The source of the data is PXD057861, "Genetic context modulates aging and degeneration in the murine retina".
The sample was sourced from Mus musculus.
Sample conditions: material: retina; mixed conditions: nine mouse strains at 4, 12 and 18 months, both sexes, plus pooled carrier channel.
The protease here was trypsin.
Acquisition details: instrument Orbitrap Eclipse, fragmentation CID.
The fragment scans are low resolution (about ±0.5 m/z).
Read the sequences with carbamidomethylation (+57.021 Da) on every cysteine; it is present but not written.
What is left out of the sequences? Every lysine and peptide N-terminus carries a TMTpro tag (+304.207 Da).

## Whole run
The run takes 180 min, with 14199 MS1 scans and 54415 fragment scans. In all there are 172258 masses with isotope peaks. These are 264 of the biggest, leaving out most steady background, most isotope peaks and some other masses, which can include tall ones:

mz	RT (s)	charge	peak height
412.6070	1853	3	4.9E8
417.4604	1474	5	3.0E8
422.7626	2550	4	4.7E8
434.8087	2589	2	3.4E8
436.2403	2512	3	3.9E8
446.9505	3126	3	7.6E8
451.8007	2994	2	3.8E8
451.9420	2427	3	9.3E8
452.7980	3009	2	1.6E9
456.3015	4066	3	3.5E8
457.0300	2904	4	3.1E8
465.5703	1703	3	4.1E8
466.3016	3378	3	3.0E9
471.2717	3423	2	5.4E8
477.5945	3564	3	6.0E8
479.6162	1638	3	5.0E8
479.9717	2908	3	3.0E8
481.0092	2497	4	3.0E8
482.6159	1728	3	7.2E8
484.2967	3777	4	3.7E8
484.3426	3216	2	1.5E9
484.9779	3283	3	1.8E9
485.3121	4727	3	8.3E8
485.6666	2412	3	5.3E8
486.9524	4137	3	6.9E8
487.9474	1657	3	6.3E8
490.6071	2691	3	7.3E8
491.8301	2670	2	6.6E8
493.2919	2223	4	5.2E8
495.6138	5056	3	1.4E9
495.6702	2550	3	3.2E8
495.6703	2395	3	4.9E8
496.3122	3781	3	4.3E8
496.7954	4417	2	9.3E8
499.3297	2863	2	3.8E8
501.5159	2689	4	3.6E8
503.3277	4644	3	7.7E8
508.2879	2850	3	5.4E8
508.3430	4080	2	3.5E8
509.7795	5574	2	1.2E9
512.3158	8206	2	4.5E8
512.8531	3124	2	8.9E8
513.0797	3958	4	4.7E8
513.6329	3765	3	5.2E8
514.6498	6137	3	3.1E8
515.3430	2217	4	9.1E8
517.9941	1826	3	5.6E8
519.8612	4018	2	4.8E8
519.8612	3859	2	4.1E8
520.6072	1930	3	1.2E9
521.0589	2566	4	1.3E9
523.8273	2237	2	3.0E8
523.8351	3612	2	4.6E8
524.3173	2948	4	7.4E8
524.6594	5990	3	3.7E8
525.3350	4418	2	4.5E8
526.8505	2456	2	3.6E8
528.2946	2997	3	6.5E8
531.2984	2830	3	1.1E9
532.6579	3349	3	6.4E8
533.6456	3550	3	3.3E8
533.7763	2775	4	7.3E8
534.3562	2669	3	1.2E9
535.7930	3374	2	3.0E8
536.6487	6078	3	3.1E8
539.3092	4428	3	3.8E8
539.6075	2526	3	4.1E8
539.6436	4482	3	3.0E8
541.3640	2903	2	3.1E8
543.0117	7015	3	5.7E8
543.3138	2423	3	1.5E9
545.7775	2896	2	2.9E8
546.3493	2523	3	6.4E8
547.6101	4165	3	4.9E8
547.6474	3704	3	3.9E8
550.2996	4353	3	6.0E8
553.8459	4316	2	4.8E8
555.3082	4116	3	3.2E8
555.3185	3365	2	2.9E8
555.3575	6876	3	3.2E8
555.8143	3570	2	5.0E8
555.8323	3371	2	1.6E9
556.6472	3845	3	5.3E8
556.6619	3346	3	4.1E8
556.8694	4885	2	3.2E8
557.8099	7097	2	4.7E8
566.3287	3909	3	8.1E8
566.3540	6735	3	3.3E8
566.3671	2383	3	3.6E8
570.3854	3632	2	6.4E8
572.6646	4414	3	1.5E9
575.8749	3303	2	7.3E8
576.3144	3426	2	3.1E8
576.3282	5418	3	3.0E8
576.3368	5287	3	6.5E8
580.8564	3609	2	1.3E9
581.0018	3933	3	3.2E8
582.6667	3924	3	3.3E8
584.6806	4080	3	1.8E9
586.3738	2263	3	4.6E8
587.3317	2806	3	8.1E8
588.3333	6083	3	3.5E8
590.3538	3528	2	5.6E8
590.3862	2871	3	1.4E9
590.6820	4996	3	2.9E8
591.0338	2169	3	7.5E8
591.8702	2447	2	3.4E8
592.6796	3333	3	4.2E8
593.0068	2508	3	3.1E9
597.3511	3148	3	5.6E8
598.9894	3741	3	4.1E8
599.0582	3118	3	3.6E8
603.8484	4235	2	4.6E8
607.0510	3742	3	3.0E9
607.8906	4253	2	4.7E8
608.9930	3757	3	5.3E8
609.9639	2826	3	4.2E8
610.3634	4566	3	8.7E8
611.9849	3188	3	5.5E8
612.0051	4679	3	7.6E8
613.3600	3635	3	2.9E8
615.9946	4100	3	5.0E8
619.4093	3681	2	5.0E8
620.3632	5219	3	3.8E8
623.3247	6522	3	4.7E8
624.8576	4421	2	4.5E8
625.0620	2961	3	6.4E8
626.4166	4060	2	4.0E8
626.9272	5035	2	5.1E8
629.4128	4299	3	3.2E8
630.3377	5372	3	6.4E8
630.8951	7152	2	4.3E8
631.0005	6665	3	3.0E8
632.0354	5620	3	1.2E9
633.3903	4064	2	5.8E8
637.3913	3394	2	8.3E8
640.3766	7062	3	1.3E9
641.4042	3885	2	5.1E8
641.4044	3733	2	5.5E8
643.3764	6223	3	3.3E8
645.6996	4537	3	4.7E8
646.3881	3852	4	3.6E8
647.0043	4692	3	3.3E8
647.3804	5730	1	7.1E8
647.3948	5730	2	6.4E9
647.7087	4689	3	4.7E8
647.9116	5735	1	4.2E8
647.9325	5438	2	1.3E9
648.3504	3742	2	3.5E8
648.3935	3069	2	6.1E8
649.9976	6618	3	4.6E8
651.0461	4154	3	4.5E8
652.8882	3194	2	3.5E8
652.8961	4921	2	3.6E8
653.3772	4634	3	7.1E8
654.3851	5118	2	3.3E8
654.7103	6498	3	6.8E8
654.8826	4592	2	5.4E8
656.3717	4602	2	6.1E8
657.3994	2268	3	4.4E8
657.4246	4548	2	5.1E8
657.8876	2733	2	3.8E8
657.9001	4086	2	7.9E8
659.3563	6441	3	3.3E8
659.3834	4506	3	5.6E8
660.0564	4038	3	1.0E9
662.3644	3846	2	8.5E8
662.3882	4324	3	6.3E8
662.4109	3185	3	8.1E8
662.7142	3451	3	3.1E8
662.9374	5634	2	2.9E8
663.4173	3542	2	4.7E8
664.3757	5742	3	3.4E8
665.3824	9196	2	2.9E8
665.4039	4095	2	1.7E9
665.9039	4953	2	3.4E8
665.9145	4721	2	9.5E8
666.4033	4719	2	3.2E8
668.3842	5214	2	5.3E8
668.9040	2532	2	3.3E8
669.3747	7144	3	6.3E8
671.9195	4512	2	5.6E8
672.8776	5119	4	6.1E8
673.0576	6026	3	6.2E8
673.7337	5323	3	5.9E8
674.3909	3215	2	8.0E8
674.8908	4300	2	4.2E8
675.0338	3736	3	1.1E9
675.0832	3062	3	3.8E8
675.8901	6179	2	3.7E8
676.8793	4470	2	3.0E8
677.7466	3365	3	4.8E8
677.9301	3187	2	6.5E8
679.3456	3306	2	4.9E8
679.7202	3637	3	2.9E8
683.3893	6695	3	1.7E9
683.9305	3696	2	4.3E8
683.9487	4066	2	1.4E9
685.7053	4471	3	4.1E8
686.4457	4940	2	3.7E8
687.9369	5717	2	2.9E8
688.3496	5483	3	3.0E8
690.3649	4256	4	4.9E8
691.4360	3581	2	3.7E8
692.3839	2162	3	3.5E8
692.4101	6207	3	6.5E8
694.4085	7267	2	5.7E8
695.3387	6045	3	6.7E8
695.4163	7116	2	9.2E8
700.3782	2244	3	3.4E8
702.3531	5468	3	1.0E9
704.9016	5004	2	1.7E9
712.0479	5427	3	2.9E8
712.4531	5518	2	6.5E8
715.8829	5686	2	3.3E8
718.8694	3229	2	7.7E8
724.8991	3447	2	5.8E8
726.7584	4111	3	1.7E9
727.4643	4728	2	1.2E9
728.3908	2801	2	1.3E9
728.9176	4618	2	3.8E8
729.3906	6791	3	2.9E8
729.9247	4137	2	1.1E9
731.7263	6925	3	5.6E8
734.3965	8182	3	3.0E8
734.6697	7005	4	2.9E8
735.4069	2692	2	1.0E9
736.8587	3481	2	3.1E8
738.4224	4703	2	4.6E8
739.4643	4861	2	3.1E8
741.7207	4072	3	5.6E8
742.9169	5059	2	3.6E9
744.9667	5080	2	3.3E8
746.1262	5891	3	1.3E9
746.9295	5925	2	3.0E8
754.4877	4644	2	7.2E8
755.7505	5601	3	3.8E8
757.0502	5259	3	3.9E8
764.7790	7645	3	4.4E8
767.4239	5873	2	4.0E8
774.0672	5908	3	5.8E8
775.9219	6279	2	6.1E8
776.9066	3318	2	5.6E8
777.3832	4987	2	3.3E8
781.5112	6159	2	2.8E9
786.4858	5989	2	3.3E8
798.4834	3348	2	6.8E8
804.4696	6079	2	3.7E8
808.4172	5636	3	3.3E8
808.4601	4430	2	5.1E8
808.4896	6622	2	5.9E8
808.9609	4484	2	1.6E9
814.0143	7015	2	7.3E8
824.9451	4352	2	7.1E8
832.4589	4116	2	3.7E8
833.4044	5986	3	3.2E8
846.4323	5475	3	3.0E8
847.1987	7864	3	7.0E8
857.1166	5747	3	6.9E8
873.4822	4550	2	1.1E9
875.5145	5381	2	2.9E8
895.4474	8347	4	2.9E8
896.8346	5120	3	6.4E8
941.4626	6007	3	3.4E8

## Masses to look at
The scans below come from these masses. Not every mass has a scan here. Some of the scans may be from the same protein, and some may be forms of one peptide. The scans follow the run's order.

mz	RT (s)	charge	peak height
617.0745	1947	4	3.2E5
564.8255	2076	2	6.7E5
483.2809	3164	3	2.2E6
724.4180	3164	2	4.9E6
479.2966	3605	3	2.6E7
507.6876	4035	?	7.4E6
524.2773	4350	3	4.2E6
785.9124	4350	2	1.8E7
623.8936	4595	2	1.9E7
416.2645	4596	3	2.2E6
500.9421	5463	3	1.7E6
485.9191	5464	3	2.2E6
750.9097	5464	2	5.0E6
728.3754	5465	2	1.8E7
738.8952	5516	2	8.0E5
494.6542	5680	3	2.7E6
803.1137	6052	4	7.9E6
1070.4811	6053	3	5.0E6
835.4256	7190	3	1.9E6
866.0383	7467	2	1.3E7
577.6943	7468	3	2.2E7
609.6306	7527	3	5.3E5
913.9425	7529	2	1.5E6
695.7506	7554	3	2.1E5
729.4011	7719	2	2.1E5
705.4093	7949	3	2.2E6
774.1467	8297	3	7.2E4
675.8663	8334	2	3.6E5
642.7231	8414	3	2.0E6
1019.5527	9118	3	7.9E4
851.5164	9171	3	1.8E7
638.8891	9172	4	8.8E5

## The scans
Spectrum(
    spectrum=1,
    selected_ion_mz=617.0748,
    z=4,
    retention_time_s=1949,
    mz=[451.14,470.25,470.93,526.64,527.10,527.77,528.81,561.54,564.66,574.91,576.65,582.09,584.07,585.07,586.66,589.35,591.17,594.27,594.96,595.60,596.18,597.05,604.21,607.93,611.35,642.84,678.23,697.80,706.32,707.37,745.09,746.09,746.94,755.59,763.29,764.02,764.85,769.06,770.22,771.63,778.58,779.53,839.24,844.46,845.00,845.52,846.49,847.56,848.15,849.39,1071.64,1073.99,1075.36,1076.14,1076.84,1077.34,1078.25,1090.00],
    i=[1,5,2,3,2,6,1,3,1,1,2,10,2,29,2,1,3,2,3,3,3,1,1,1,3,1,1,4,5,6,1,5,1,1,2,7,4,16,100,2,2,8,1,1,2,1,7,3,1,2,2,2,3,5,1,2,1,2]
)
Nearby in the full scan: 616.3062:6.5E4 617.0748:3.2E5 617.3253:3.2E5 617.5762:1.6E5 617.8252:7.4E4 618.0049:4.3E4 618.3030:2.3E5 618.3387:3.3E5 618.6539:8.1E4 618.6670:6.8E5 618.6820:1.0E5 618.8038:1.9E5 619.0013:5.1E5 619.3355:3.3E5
Shortlist:
* AKEDETEDRGDCK (0.99)
Fragment annotation: {"b8^2": 764.02, "y6^2": 527.77, "y9^2": 707.37, "b7^2": 706.32, "y2": 611.35}

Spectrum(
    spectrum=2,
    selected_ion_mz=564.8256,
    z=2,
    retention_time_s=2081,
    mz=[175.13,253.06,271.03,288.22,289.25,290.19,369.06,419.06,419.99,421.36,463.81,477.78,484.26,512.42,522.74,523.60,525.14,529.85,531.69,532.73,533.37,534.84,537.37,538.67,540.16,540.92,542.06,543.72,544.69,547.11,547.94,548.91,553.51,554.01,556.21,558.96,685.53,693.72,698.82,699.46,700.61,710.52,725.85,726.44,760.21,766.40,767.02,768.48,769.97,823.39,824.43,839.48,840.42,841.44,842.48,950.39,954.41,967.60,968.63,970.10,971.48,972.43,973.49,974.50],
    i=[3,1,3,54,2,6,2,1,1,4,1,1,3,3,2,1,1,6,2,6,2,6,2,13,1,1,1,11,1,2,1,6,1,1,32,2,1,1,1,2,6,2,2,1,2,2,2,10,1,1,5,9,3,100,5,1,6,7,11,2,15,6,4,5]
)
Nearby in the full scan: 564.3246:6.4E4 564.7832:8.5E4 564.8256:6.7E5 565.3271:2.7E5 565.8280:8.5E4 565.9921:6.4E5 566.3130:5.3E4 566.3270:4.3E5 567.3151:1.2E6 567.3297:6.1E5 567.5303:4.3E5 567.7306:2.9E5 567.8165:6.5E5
Shortlist:
* NHGLDLR (0.80)
Fragment annotation: {"b5": 841.44, "y2": 288.22, "b6": 954.41, "b5 M+1": 842.48, "b5-NH3": 824.43, "y1": 175.13, "y6": 710.52}

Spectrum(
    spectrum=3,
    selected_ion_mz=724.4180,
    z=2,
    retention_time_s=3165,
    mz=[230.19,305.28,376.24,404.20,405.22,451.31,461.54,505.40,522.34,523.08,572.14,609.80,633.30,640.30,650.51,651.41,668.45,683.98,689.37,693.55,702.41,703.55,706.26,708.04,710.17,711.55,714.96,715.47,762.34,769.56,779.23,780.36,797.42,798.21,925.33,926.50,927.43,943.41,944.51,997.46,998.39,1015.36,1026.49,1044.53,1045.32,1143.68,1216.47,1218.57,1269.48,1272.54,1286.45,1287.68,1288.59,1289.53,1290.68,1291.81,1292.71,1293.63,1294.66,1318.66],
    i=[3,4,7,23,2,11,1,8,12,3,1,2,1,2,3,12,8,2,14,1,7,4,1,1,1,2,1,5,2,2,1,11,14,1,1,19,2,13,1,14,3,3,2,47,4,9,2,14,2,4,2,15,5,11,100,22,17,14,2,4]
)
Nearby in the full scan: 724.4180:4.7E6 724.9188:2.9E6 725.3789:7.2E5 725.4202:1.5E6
Shortlist:
* VTYEEAK (0.99)
Fragment annotation: {"y6": 1044.53, "b1": 404.20, "b5": 926.50, "b4": 797.42, "b6": 997.46, "y5": 943.41, "y3": 651.41, "y2": 522.34, "y4": 780.36, "y1": 451.31, "b3": 668.45, "a1": 376.24, "prec-H2O^2": 715.47, "b6 M+1": 998.39, "b3-H2O": 650.51, "b5 M+1": 927.43, "b1 M+1": 405.22, "y5 M+1": 944.51}

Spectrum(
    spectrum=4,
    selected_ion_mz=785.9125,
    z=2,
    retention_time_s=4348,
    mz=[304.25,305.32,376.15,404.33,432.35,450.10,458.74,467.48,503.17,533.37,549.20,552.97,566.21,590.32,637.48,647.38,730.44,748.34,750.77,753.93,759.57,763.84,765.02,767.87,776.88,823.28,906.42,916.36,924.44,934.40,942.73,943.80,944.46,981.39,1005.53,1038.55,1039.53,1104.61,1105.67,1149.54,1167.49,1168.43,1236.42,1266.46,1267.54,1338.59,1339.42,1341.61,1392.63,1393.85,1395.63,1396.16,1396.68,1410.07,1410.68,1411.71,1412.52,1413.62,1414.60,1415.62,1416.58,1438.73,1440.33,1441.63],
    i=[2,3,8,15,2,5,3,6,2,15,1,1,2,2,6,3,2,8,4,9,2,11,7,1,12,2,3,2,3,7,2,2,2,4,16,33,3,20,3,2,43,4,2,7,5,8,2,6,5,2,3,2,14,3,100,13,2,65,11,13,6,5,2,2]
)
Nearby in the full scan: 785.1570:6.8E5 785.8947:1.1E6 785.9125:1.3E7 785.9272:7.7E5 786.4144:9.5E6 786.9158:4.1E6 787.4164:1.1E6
Shortlist:
* VEGGTWAVYER (0.99)
Fragment annotation: {"y10": 1167.49, "y9": 1038.55, "b8": 1104.61, "b7": 1005.53, "b1": 404.33, "b2": 533.37, "b10": 1396.68, "prec-H2O^2": 776.88, "b5": 748.34, "b6": 934.40, "y5": 637.48, "y8": 981.39, "y10 M+1": 1168.43, "y7": 924.44, "y7-H2O": 906.42, "y9 M+1": 1039.53, "b8 M+1": 1105.67, "b4": 647.38, "y6": 823.28, "b3": 590.32, "b5-H2O": 730.44, "y2": 304.25, "y10-H2O": 1149.54}

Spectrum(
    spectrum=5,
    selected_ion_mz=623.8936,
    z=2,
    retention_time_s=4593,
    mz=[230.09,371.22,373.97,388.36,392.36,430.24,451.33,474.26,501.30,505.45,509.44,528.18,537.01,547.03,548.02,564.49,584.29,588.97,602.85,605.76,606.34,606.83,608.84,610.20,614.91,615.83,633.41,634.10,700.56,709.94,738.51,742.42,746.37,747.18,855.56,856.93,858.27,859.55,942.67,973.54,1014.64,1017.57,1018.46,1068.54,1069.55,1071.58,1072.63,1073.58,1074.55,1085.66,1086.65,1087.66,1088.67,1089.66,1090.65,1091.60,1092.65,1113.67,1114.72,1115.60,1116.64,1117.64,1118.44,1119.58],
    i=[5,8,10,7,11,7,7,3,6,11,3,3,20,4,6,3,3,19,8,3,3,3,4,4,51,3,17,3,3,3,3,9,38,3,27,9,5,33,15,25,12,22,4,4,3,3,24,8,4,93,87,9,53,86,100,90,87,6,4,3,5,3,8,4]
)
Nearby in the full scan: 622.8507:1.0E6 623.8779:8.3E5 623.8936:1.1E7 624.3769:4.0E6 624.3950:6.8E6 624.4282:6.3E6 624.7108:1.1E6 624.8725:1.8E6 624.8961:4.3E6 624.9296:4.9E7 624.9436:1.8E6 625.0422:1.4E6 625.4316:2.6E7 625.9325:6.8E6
Shortlist:
* SLQLINVR (0.99)
Fragment annotation: {"prec-H2O^2": 614.91, "b4": 746.37, "b5": 859.55, "y7": 855.56, "b6": 973.54, "b7": 1072.63, "b3": 633.41, "b2": 505.45, "b1": 392.36, "y6": 742.42, "b7 M+1": 1073.58, "y3-NH3": 371.22, "y3": 388.36, "y4": 501.30, "b4 M+1": 747.18}

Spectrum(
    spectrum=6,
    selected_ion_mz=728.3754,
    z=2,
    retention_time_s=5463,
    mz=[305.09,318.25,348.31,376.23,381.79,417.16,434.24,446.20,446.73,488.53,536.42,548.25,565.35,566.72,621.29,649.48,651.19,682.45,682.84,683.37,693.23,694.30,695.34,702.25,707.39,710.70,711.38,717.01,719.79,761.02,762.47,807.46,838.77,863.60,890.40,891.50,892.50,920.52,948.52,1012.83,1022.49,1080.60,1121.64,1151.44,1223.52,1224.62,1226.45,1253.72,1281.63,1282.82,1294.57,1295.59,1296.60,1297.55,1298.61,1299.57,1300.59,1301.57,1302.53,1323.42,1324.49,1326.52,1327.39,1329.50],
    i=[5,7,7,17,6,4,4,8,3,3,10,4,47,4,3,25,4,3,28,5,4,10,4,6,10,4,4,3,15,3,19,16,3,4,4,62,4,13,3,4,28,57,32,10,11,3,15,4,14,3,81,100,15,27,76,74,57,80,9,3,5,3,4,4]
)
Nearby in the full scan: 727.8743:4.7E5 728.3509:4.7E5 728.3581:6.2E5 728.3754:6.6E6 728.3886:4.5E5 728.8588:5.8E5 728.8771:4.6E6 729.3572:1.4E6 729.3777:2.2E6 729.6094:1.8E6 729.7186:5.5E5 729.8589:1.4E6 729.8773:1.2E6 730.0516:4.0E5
Shortlist:
* ACILEMVCR (0.99)
Fragment annotation: {"b5": 891.50, "y8": 1080.60, "y4": 565.35, "b7": 1121.64, "b6": 1022.49, "b3": 649.48, "b4": 762.47, "b1": 376.23, "y6": 807.46, "b8": 1281.63, "y7": 920.52, "b2": 536.42, "y5": 694.30, "y2-NH3": 318.25, "a1": 348.31, "y3-NH3": 417.16, "y4-NH3": 548.25, "a5": 863.60, "y3": 434.24, "y5 M+1": 695.34, "b5 M+1": 892.50, "a8": 1253.72, "a3": 621.29, "b8 M+1": 1282.82}

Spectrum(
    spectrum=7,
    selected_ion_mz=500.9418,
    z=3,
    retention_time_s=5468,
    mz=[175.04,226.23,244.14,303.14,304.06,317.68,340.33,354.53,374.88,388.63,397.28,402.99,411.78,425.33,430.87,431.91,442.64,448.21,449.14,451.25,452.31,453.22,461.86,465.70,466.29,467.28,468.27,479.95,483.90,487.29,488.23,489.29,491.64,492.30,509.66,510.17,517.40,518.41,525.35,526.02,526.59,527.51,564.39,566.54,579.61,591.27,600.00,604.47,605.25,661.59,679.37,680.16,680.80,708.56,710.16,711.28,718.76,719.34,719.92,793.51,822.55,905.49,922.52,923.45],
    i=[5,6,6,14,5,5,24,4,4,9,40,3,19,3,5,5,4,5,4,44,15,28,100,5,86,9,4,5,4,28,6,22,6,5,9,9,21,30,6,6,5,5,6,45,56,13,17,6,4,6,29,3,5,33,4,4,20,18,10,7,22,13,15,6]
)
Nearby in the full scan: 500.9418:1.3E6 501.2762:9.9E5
Shortlist:
* FNLNELYQR (0.99)
Fragment annotation: {"b5^2": 461.86, "y3": 466.29, "y4": 579.61, "b2": 566.54, "b4^2": 397.28, "y5": 708.56, "b6^2": 518.41, "b3": 679.37, "y6": 822.55, "y6^2": 411.78, "b7^2": 600.00, "b5": 922.52, "y2": 303.14, "y3 M+1": 467.28, "b4": 793.51, "b5 M+1": 923.45, "y8^2": 525.35, "y1": 175.04}

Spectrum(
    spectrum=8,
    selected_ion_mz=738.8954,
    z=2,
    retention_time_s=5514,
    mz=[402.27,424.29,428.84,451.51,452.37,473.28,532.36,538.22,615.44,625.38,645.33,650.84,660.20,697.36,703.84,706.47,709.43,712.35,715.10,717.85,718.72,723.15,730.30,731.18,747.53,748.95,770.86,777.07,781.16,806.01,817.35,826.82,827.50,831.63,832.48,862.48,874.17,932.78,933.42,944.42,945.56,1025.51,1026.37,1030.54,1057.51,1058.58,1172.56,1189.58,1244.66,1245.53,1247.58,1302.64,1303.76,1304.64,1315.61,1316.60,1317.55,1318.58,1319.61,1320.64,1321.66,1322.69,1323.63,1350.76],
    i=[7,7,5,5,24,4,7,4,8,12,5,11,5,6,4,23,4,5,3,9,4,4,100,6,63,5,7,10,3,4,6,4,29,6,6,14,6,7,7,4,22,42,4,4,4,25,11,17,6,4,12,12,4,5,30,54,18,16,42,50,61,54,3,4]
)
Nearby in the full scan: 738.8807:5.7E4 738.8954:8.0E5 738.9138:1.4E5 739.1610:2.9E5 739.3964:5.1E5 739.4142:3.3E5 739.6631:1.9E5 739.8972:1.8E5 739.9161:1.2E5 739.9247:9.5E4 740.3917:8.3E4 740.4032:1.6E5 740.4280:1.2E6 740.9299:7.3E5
Shortlist:
* FYDSGAIMLR (0.99)
Fragment annotation: {"y7": 747.53, "y9": 1025.51, "b7": 1058.58, "b1": 452.37, "b6": 945.56, "b8": 1189.58, "y8": 862.48, "b9": 1302.64, "b2": 615.44, "a1": 424.29, "y3-NH3": 402.27, "y4": 532.36, "b4": 817.35, "b3-H2O": 712.35, "y9 M+1": 1026.37, "b9 M+1": 1303.76, "a7": 1030.54}

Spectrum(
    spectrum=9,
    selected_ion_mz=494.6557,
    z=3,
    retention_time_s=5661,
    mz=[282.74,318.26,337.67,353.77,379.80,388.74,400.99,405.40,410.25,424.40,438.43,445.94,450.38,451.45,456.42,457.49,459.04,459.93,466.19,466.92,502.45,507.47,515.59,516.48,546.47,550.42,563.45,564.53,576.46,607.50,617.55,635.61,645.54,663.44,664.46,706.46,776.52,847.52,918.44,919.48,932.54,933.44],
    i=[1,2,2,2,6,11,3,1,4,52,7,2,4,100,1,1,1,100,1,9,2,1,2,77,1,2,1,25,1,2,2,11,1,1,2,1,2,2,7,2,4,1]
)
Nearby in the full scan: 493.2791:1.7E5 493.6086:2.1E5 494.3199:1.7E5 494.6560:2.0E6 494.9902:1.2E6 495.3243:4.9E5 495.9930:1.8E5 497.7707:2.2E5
Shortlist:
* LLSSLGGVK (0.75)
* SRSAIVIK (0.10)
More than one sequence is compatible with the scan.
Fragment annotation for the first candidate: {"y1": 451.45, "b8^2": 516.48, "b7^2": 466.92, "b6^2": 438.43, "b7": 932.54, "b5-H2O^2": 400.99, "b7 M+1": 933.44}

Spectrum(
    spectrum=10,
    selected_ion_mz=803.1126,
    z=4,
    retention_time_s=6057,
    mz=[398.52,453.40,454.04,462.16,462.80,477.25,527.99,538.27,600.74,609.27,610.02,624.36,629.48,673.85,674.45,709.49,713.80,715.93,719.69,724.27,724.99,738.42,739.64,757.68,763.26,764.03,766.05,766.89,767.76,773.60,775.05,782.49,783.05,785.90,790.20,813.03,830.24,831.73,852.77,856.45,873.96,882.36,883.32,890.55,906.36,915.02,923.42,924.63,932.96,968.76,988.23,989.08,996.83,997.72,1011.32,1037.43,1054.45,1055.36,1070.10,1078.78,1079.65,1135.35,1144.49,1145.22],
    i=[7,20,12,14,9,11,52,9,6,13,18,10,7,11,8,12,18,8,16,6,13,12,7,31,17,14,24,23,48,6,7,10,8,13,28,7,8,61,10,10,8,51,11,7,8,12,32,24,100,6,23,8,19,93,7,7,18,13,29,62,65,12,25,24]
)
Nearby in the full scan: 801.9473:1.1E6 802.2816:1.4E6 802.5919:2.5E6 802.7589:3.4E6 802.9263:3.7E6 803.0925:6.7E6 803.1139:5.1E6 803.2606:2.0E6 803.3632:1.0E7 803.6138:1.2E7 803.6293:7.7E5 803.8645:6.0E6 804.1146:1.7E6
Shortlist:
* GDFNGQMYETTEDCPSIMEQFHLR (0.90)
Fragment annotation: {"y17^2": 1078.78, "y13^2": 831.73, "b7^2": 527.99, "y14^2": 882.36, "b6": 923.42, "y18^2": 1144.49, "y16^2": 996.83, "b7": 1054.45, "y18^3": 763.26, "b7 M+1": 1055.36, "y11^2": 709.49, "b4": 738.42, "b2": 477.25, "b3": 624.36, "b7-NH3": 1037.43, "y10^2": 629.48}

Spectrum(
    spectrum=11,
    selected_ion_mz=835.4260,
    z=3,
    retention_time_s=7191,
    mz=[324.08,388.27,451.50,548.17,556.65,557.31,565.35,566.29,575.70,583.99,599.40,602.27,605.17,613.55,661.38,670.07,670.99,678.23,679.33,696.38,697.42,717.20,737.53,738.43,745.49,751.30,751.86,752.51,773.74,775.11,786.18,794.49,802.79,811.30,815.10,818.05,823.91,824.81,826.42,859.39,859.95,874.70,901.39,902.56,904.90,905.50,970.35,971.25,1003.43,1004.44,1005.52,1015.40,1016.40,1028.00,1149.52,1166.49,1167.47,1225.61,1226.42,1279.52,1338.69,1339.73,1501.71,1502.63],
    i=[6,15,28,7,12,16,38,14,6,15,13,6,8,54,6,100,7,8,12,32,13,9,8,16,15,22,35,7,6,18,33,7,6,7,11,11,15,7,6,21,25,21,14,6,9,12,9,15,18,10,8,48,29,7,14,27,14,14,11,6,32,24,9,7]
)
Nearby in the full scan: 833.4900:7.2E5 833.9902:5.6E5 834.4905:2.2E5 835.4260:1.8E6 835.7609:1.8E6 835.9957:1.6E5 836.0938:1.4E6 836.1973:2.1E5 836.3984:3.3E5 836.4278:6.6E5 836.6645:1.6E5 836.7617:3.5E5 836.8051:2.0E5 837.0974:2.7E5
Shortlist:
* SSCVYNPIIYCFMNK (0.99)
Fragment annotation: {"b9^2": 670.07, "b8^2": 613.55, "b6": 1015.40, "y2": 565.35, "b10^2": 751.86, "y3": 696.38, "b9": 1338.69, "b6 M+1": 1016.40, "y6": 1166.49, "b9 M+1": 1339.73, "y5": 1003.43, "b4": 738.43, "y6^2": 583.99, "y9^2": 745.49, "b5": 901.39, "b8": 1225.61, "y6 M+1": 1167.47, "y6-NH3": 1149.52, "y2 M+1": 566.29, "y3 M+1": 697.42, "b7^2": 556.65, "y3-NH3": 679.33, "b8 M+1": 1226.42, "y5 M+1": 1004.44, "b13^2": 970.35, "b10": 1501.71, "b12^2": 904.90, "b10 M+1": 1502.63, "b5 M+1": 902.56, "y10^2": 802.79, "y4-NH3": 826.42, "y7": 1279.52}

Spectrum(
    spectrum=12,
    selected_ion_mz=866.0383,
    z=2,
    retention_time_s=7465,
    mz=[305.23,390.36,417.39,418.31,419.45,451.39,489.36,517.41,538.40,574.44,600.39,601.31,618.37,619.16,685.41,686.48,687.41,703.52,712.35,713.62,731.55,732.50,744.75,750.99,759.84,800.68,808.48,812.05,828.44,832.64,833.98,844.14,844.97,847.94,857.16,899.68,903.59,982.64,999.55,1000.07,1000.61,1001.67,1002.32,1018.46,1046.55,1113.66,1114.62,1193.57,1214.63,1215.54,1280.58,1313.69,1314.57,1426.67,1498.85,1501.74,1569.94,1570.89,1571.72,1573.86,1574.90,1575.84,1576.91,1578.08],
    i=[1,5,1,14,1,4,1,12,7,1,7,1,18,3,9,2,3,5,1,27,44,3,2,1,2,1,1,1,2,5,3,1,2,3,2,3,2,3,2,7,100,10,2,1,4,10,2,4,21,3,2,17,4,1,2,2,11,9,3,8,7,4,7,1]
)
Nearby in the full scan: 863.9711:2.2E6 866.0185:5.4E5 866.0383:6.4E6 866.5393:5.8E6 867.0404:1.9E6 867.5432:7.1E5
Shortlist:
* LVTIPAFFSK (0.99)
Fragment annotation: {"y6": 1000.61, "b4": 731.55, "b4-H2O": 713.62, "y8": 1214.63, "b3": 618.37, "y9": 1313.69, "b1": 418.31, "b2": 517.41, "y6 M+1": 1001.67, "y7": 1113.66, "y3": 685.41, "y2": 538.40, "b3-H2O": 600.39, "a4": 703.52, "y4": 832.64, "a1": 390.36, "y9 M+1": 1314.57, "y1": 451.39, "b7": 1046.55, "b4 M+1": 732.50, "y8 M+1": 1215.54, "y6-H2O": 982.64, "b6": 899.68, "y3 M+1": 686.48, "y7 M+1": 1114.62, "b1 M+1": 419.45, "b3-H2O M+1": 601.31, "a2": 489.36}

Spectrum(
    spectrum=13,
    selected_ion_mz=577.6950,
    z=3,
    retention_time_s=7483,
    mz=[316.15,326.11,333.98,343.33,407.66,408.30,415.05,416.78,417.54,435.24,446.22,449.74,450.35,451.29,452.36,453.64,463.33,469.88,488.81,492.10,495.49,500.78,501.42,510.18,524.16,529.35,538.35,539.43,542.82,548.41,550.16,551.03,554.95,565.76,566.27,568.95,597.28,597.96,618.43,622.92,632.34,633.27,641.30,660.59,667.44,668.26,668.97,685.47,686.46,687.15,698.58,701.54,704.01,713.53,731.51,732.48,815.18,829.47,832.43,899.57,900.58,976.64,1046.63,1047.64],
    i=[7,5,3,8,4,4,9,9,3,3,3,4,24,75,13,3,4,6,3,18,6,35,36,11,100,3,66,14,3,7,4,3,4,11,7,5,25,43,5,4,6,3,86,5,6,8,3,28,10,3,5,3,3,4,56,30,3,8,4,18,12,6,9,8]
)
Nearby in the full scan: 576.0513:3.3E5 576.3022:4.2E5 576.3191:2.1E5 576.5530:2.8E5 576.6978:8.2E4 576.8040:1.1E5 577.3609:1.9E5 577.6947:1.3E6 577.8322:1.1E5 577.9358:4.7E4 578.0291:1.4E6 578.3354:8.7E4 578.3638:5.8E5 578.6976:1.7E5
Same neutral mass as scan 12, at another charge and at about the same time. The peaks in common include that scan's b3, b4, b6, b7, y1, y2, y3 and y4.
Shortlist:
* LVTIPAFFSK (0.99)
Fragment annotation: {"b7^2": 524.16, "b9^2": 641.30, "y1": 451.29, "y2": 538.35, "b4": 731.51, "y6^2": 500.78, "b4 M+1": 732.48, "y3": 685.47, "b8^2": 597.28, "b6^2": 450.35, "b6": 899.57, "y2 M+1": 539.43, "b6 M+1": 900.58, "y3 M+1": 686.46, "b5^2": 415.05, "b7": 1046.63, "y4^2": 416.78, "y3^2": 343.33, "y3-H2O": 667.44, "b3": 618.43, "y4": 832.43, "b4-H2O": 713.53}

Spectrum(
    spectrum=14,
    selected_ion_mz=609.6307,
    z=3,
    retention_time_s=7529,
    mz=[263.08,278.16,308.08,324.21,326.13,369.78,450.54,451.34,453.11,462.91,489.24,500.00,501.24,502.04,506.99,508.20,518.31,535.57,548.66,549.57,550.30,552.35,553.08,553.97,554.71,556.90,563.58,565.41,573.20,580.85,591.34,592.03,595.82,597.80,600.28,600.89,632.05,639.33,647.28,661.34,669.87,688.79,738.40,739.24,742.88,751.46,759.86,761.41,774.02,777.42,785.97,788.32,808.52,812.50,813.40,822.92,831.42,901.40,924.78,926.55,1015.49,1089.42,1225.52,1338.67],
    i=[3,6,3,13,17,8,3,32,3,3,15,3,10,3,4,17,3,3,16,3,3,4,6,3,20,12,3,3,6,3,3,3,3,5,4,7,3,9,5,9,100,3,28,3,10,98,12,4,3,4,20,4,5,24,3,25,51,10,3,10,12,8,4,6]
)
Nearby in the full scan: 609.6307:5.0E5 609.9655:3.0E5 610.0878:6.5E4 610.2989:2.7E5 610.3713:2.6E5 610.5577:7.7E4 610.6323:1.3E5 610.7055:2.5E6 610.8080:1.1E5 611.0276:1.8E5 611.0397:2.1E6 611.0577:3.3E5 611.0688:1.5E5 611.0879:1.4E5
Against scan 11, this peptide measures about 677.39 Da lighter. Recurring here: scan 11's b4, b5, b6, b7^2, b8, b9, b9^2 and b10^2. Moved by the same mass: that scan's y5 to 326.13 (y2 here), y6 to 489.24 (y3 here).
Shortlist:
* SSCVYNPIIYCF (0.99)
Fragment annotation: {"b9^2": 669.87, "b10^2": 751.46, "b11^2": 831.42, "a2": 451.34, "b4": 738.40, "y6": 812.50, "b6^2": 508.20, "y2": 326.13, "y3": 489.24, "b7^2": 556.90, "b6": 1015.49, "b10-H2O^2 or b10-NH3^2": 742.88, "b5": 901.40, "y7": 926.55, "b3": 639.33, "b9-H2O^2 or b9-NH3^2": 661.34, "y8": 1089.42, "b9": 1338.67, "b8": 1225.52, "y2-H2O": 308.08, "b4 M+1": 739.24, "y6 M+1": 813.40}

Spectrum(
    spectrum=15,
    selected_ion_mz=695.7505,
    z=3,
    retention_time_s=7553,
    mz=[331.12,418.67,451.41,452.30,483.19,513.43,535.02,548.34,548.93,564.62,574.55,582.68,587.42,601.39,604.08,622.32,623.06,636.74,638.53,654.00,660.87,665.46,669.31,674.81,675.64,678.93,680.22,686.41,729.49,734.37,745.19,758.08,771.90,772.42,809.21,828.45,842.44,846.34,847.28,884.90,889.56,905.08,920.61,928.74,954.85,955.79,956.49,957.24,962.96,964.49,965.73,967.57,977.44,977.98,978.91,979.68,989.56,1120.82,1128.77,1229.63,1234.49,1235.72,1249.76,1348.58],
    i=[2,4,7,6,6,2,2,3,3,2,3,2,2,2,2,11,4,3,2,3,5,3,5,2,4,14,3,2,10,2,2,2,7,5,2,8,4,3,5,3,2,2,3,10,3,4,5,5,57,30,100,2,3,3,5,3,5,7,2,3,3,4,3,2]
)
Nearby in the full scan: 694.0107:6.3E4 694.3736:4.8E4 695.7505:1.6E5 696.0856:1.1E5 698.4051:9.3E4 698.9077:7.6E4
Shortlist:
* KVEMFLGELLAAR (0.99)
Fragment annotation: {"b3": 965.73, "b6^2": 678.93, "b5^2": 622.32, "y7": 729.49, "y10": 1120.82, "y9": 989.56, "y8": 842.44, "b11^2": 920.61, "y11": 1249.76}

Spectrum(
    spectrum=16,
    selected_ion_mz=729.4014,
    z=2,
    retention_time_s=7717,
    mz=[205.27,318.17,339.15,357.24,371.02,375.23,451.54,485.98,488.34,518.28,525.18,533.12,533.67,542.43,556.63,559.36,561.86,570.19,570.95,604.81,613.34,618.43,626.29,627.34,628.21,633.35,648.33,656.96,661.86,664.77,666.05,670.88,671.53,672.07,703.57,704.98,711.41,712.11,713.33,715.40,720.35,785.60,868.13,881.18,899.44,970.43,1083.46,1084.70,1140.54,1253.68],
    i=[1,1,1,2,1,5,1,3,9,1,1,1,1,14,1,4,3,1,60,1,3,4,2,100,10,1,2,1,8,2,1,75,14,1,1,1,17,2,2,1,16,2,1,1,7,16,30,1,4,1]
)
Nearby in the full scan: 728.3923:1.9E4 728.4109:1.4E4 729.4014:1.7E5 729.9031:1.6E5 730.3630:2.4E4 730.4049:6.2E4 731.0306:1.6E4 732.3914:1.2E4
Shortlist:
* GYTSWAIGLSV (0.99)
Fragment annotation: {"b7": 1083.46, "b6": 970.43, "prec-H2O^2": 720.35, "y5": 488.34, "b5": 899.44, "y4": 375.23, "y6": 559.36, "b8": 1140.54, "y4-H2O": 357.24, "b3": 626.29, "b4": 713.33, "y3": 318.17, "b9": 1253.68}

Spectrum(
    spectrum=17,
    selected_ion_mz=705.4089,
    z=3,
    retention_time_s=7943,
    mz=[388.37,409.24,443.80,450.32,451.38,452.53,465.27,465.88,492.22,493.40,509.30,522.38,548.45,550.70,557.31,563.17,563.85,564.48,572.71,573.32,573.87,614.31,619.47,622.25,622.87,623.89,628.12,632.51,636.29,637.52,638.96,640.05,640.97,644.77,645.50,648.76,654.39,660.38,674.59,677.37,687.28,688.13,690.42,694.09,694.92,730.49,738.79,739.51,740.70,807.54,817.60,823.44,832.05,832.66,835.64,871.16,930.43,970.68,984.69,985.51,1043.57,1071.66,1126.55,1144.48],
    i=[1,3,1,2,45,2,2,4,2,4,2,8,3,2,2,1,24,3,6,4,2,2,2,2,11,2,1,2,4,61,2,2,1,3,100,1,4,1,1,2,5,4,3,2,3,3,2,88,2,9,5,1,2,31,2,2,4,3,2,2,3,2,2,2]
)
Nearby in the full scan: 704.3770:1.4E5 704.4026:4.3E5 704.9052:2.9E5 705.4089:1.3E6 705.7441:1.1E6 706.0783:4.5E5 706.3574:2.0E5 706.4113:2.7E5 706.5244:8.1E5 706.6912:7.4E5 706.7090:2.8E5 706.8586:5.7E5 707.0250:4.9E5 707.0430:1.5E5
Shortlist:
* SNPVDILTYVAWK (0.99)
Fragment annotation: {"b9-H2O^2": 645.50, "b11^2": 739.51, "y2": 637.52, "y1": 451.38, "b12^2": 832.66, "b8-H2O^2": 563.85, "y4": 807.54, "b7^2": 522.38, "b5": 817.60, "b9^2": 654.39, "b6^2": 465.88, "b6": 930.43, "b7": 1043.57, "b10-H2O^2": 694.92, "y5": 970.68, "b11-H2O^2": 730.49, "y3-H2O": 690.42, "y2-H2O": 619.47, "y1 M+1": 452.53}

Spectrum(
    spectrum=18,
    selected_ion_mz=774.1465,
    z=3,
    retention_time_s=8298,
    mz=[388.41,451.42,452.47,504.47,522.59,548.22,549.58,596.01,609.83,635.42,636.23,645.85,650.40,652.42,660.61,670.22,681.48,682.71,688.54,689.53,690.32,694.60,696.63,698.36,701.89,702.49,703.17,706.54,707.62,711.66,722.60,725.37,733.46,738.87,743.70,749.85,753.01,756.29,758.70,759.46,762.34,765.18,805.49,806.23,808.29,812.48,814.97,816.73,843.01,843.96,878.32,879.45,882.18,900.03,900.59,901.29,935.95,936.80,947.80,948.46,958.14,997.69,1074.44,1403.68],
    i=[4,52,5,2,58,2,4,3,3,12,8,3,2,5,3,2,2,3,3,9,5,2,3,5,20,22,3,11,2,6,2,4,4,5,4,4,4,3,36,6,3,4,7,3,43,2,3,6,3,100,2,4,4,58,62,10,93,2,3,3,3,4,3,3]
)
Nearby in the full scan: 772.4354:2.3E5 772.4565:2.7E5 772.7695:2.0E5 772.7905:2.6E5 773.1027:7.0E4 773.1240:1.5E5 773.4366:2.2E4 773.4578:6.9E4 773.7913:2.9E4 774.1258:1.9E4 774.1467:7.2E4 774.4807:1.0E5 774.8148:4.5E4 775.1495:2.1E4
Shortlist:
* LSALPQQFNVIVALAK (0.90)
Fragment annotation: {"b13^2": 843.96, "b15^2": 935.95, "y2": 522.59, "b14^2": 900.03, "y1": 451.42, "b12^2": 808.29, "b11^2": 758.70, "b10^2": 701.89, "y3": 635.42, "y4": 706.54, "b4": 689.53, "y5": 805.49, "y12^2": 816.73, "y1 M+1": 452.47, "b9^2": 652.42, "y4-H2O": 688.54, "y4 M+1": 707.62}

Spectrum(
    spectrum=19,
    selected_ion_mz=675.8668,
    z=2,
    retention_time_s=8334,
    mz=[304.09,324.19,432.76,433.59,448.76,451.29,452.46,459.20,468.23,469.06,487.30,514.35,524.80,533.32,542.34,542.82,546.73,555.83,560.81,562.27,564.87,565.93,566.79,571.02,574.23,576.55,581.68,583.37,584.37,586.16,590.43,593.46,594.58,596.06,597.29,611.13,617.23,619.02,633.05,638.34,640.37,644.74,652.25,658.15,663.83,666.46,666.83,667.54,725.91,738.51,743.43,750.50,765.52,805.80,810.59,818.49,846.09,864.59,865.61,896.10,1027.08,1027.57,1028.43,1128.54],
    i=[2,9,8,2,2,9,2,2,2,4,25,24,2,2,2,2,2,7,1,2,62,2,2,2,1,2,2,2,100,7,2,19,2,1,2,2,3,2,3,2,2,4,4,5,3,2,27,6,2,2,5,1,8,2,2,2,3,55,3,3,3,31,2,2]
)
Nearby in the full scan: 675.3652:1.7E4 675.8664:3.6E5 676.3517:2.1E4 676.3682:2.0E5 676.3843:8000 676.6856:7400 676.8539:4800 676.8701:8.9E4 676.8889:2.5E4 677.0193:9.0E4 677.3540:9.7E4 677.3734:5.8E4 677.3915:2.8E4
Shortlist:
* FAELVYTGF (0.99)
Fragment annotation: {"b5": 864.59, "b6": 1027.57, "prec-H2O^2": 666.83, "y4": 487.30, "y3": 324.19, "b4": 765.52, "b3": 652.25, "b5 M+1": 865.61, "b7": 1128.54, "b6 M+1": 1028.43}

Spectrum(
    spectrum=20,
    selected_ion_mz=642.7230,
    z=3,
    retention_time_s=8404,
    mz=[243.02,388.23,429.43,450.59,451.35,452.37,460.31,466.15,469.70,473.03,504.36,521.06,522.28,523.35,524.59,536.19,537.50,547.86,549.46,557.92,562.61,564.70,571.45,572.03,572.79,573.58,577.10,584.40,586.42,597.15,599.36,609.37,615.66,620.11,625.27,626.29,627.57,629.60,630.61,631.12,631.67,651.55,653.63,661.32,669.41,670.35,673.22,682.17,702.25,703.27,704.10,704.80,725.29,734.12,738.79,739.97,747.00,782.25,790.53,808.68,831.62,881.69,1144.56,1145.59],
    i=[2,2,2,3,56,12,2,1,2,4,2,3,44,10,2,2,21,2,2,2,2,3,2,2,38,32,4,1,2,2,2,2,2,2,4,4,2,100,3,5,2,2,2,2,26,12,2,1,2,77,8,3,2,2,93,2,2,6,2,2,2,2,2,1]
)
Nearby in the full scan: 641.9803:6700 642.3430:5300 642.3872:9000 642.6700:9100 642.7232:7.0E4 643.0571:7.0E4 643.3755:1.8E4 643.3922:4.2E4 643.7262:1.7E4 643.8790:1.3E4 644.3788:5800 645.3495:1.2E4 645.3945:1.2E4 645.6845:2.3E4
Shortlist:
* AQLDVLEALFAK (0.99)
Fragment annotation: {"b9^2": 629.60, "b11^2": 738.79, "b10^2": 703.27, "y1": 451.35, "y2": 522.28, "b8^2": 572.79, "y3": 669.41, "b7^2": 537.50, "y1 M+1": 452.37, "y3 M+1": 670.35, "y2 M+1": 523.35, "b6^2": 473.03, "b5": 831.62}

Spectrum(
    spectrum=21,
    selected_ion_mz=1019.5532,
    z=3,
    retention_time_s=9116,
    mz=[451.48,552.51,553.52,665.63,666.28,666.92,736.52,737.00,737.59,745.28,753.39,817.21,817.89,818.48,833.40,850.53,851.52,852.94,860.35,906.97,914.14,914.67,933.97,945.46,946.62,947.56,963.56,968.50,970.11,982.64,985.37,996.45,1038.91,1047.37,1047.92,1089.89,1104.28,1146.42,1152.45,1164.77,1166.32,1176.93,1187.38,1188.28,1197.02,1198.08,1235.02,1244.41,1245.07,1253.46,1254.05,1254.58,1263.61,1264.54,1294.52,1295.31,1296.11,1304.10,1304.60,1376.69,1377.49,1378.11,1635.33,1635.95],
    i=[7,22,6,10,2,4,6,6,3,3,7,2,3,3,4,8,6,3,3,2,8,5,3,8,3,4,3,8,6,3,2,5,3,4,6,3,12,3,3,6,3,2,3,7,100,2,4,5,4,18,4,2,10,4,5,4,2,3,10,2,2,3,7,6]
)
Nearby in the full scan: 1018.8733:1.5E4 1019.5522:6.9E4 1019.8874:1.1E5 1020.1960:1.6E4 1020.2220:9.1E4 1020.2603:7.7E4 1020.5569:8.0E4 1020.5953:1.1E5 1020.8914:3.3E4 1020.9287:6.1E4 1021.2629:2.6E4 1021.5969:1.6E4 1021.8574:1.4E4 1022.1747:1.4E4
Shortlist:
* LFNDSSPVVLEESWDALNAITK (0.99)
Fragment annotation: {"b19^2": 1197.02, "y2": 552.51, "b20^2": 1253.46, "b17^2": 1104.28, "y3": 665.63, "b9": 1263.61, "b6": 968.50, "y5": 850.53, "y1": 451.48, "y4": 736.52, "b8": 1164.77, "y2 M+1": 553.52, "b9 M+1": 1264.54}

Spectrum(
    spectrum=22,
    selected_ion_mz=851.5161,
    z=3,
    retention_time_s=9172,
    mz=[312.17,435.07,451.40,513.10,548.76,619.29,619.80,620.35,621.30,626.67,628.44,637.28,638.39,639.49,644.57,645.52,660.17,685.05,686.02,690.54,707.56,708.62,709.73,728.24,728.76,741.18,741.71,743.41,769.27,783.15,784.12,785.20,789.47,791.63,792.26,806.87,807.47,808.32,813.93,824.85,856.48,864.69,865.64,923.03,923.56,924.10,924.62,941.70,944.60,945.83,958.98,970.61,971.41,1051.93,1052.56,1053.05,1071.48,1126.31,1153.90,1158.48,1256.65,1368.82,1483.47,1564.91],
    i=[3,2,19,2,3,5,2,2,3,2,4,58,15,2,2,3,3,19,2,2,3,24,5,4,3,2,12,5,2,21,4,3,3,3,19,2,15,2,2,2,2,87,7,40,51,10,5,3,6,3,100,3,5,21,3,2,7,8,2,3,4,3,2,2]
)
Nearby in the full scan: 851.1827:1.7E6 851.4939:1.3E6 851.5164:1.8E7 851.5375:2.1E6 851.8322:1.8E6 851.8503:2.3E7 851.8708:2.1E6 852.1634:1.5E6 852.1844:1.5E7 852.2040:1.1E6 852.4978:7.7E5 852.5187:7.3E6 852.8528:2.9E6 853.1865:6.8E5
Against scan 17, the neutral mass is about 438.32 Da heavier. Recurring here: scan 17's y1, y2, y4 and y5. Shifted by that mass, divided by the ion's charge: scan 17's b6 to 1368.82 (b10 here), b6^2 to 685.05 (b10^2 here), b7^2 to 741.71 (b11^2 here), b11^2 to 958.98 (b15^2 here), b12^2 to 1051.93 (b16^2 here).
Shortlist:
* LLIVSNPVDILTYVAWK (0.99)
Fragment annotation: {"b15^2": 958.98, "b13-H2O^2": 864.69, "y2": 637.28, "b14^2": 923.03, "y3": 708.62, "b12-H2O^2": 783.15, "b16^2": 1051.93, "b12^2": 792.26, "y1": 451.40, "b10^2": 685.05, "y2 M+1": 638.39, "y4": 807.47, "b11^2": 741.71, "y6": 1071.48, "b6": 944.60, "b4": 743.41, "y3 M+1": 709.73, "b9^2": 628.44, "b10": 1368.82, "y5": 970.61, "y4-H2O": 789.47, "b12-H2O": 1564.91, "y4 M+1": 808.32, "b3": 644.57}

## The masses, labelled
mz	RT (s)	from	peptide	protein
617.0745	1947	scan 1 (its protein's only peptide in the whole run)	AKEDETEDRGDCK	Tp53bp1 (rests on one peptide)
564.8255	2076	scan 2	NHGLDLR (uncertain)	Opn1sw, if the peptide is right
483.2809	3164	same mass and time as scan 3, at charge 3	VTYEEAK	Rab14
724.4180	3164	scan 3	VTYEEAK	Rab14
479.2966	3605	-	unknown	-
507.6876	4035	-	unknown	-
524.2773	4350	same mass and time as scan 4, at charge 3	VEGGTWAVYER	Crygs
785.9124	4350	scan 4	VEGGTWAVYER	Crygs
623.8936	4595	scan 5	SLQLINVR	Impg2
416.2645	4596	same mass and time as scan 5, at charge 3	SLQLINVR	Impg2
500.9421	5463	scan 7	FNLNELYQR	Tmx2
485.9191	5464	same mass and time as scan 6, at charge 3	ACILEMVCR	Opn1sw
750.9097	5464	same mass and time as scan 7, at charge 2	FNLNELYQR	Tmx2
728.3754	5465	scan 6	ACILEMVCR	Opn1sw
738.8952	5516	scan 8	FYDSGAIMLR	Rundc3a
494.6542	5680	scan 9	LLSSLGGVK (uncertain)	Gcn1, if the peptide is right
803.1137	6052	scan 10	GDFNGQMYETTEDCPSIMEQFHLR	Crygs
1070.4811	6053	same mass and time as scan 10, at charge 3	GDFNGQMYETTEDCPSIMEQFHLR	Crygs
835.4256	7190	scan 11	SSCVYNPIIYCFMNK	Opn1sw
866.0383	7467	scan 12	LVTIPAFFSK	Opn1sw
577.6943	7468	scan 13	LVTIPAFFSK	Opn1sw
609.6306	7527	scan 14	SSCVYNPIIYCF	Opn1sw
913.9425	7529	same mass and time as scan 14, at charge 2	SSCVYNPIIYCF	Opn1sw
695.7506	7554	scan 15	KVEMFLGELLAAR	Syne1
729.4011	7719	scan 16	GYTSWAIGLSV	Ldha (or a close relative)
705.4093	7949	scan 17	SNPVDILTYVAWK	Ldha
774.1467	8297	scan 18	LSALPQQFNVIVALAK	Syne1
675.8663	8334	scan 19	FAELVYTGF	Ass1
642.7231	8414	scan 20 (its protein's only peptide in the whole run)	AQLDVLEALFAK	Otx2 (rests on one peptide)
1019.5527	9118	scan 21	LFNDSSPVVLEESWDALNAITK	Gcn1
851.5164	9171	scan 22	LLIVSNPVDILTYVAWK	Ldha
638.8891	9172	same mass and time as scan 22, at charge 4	LLIVSNPVDILTYVAWK	Ldha

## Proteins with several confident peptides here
- Scans 4 and 10: 2 peptides of Gamma-crystallin S (Crygs, O35486). These scans cover residues 42-52 and 102-125 of its 178 residues.
- Scans 6, 11, 12, 13 and 14: 4 peptides of Short-wave-sensitive opsin 1 (Opn1sw, P51491). These scans cover residues 282-306 and 310-318 of its 346 residues. Scan 2 may belong here too.
- Scans 15 and 18: 2 peptides of Nesprin-1 (Syne1, Q6ZWR6). These scans cover residues 2557-2569 and 4643-4658 of its 8799 residues.
- Scans 16, 17 and 22: 3 peptides of L-lactate dehydrogenase A chain (Ldha, P06151). These scans cover residues 133-149 and 246-256 of its 332 residues. 1 of the peptides could also come from a close relative.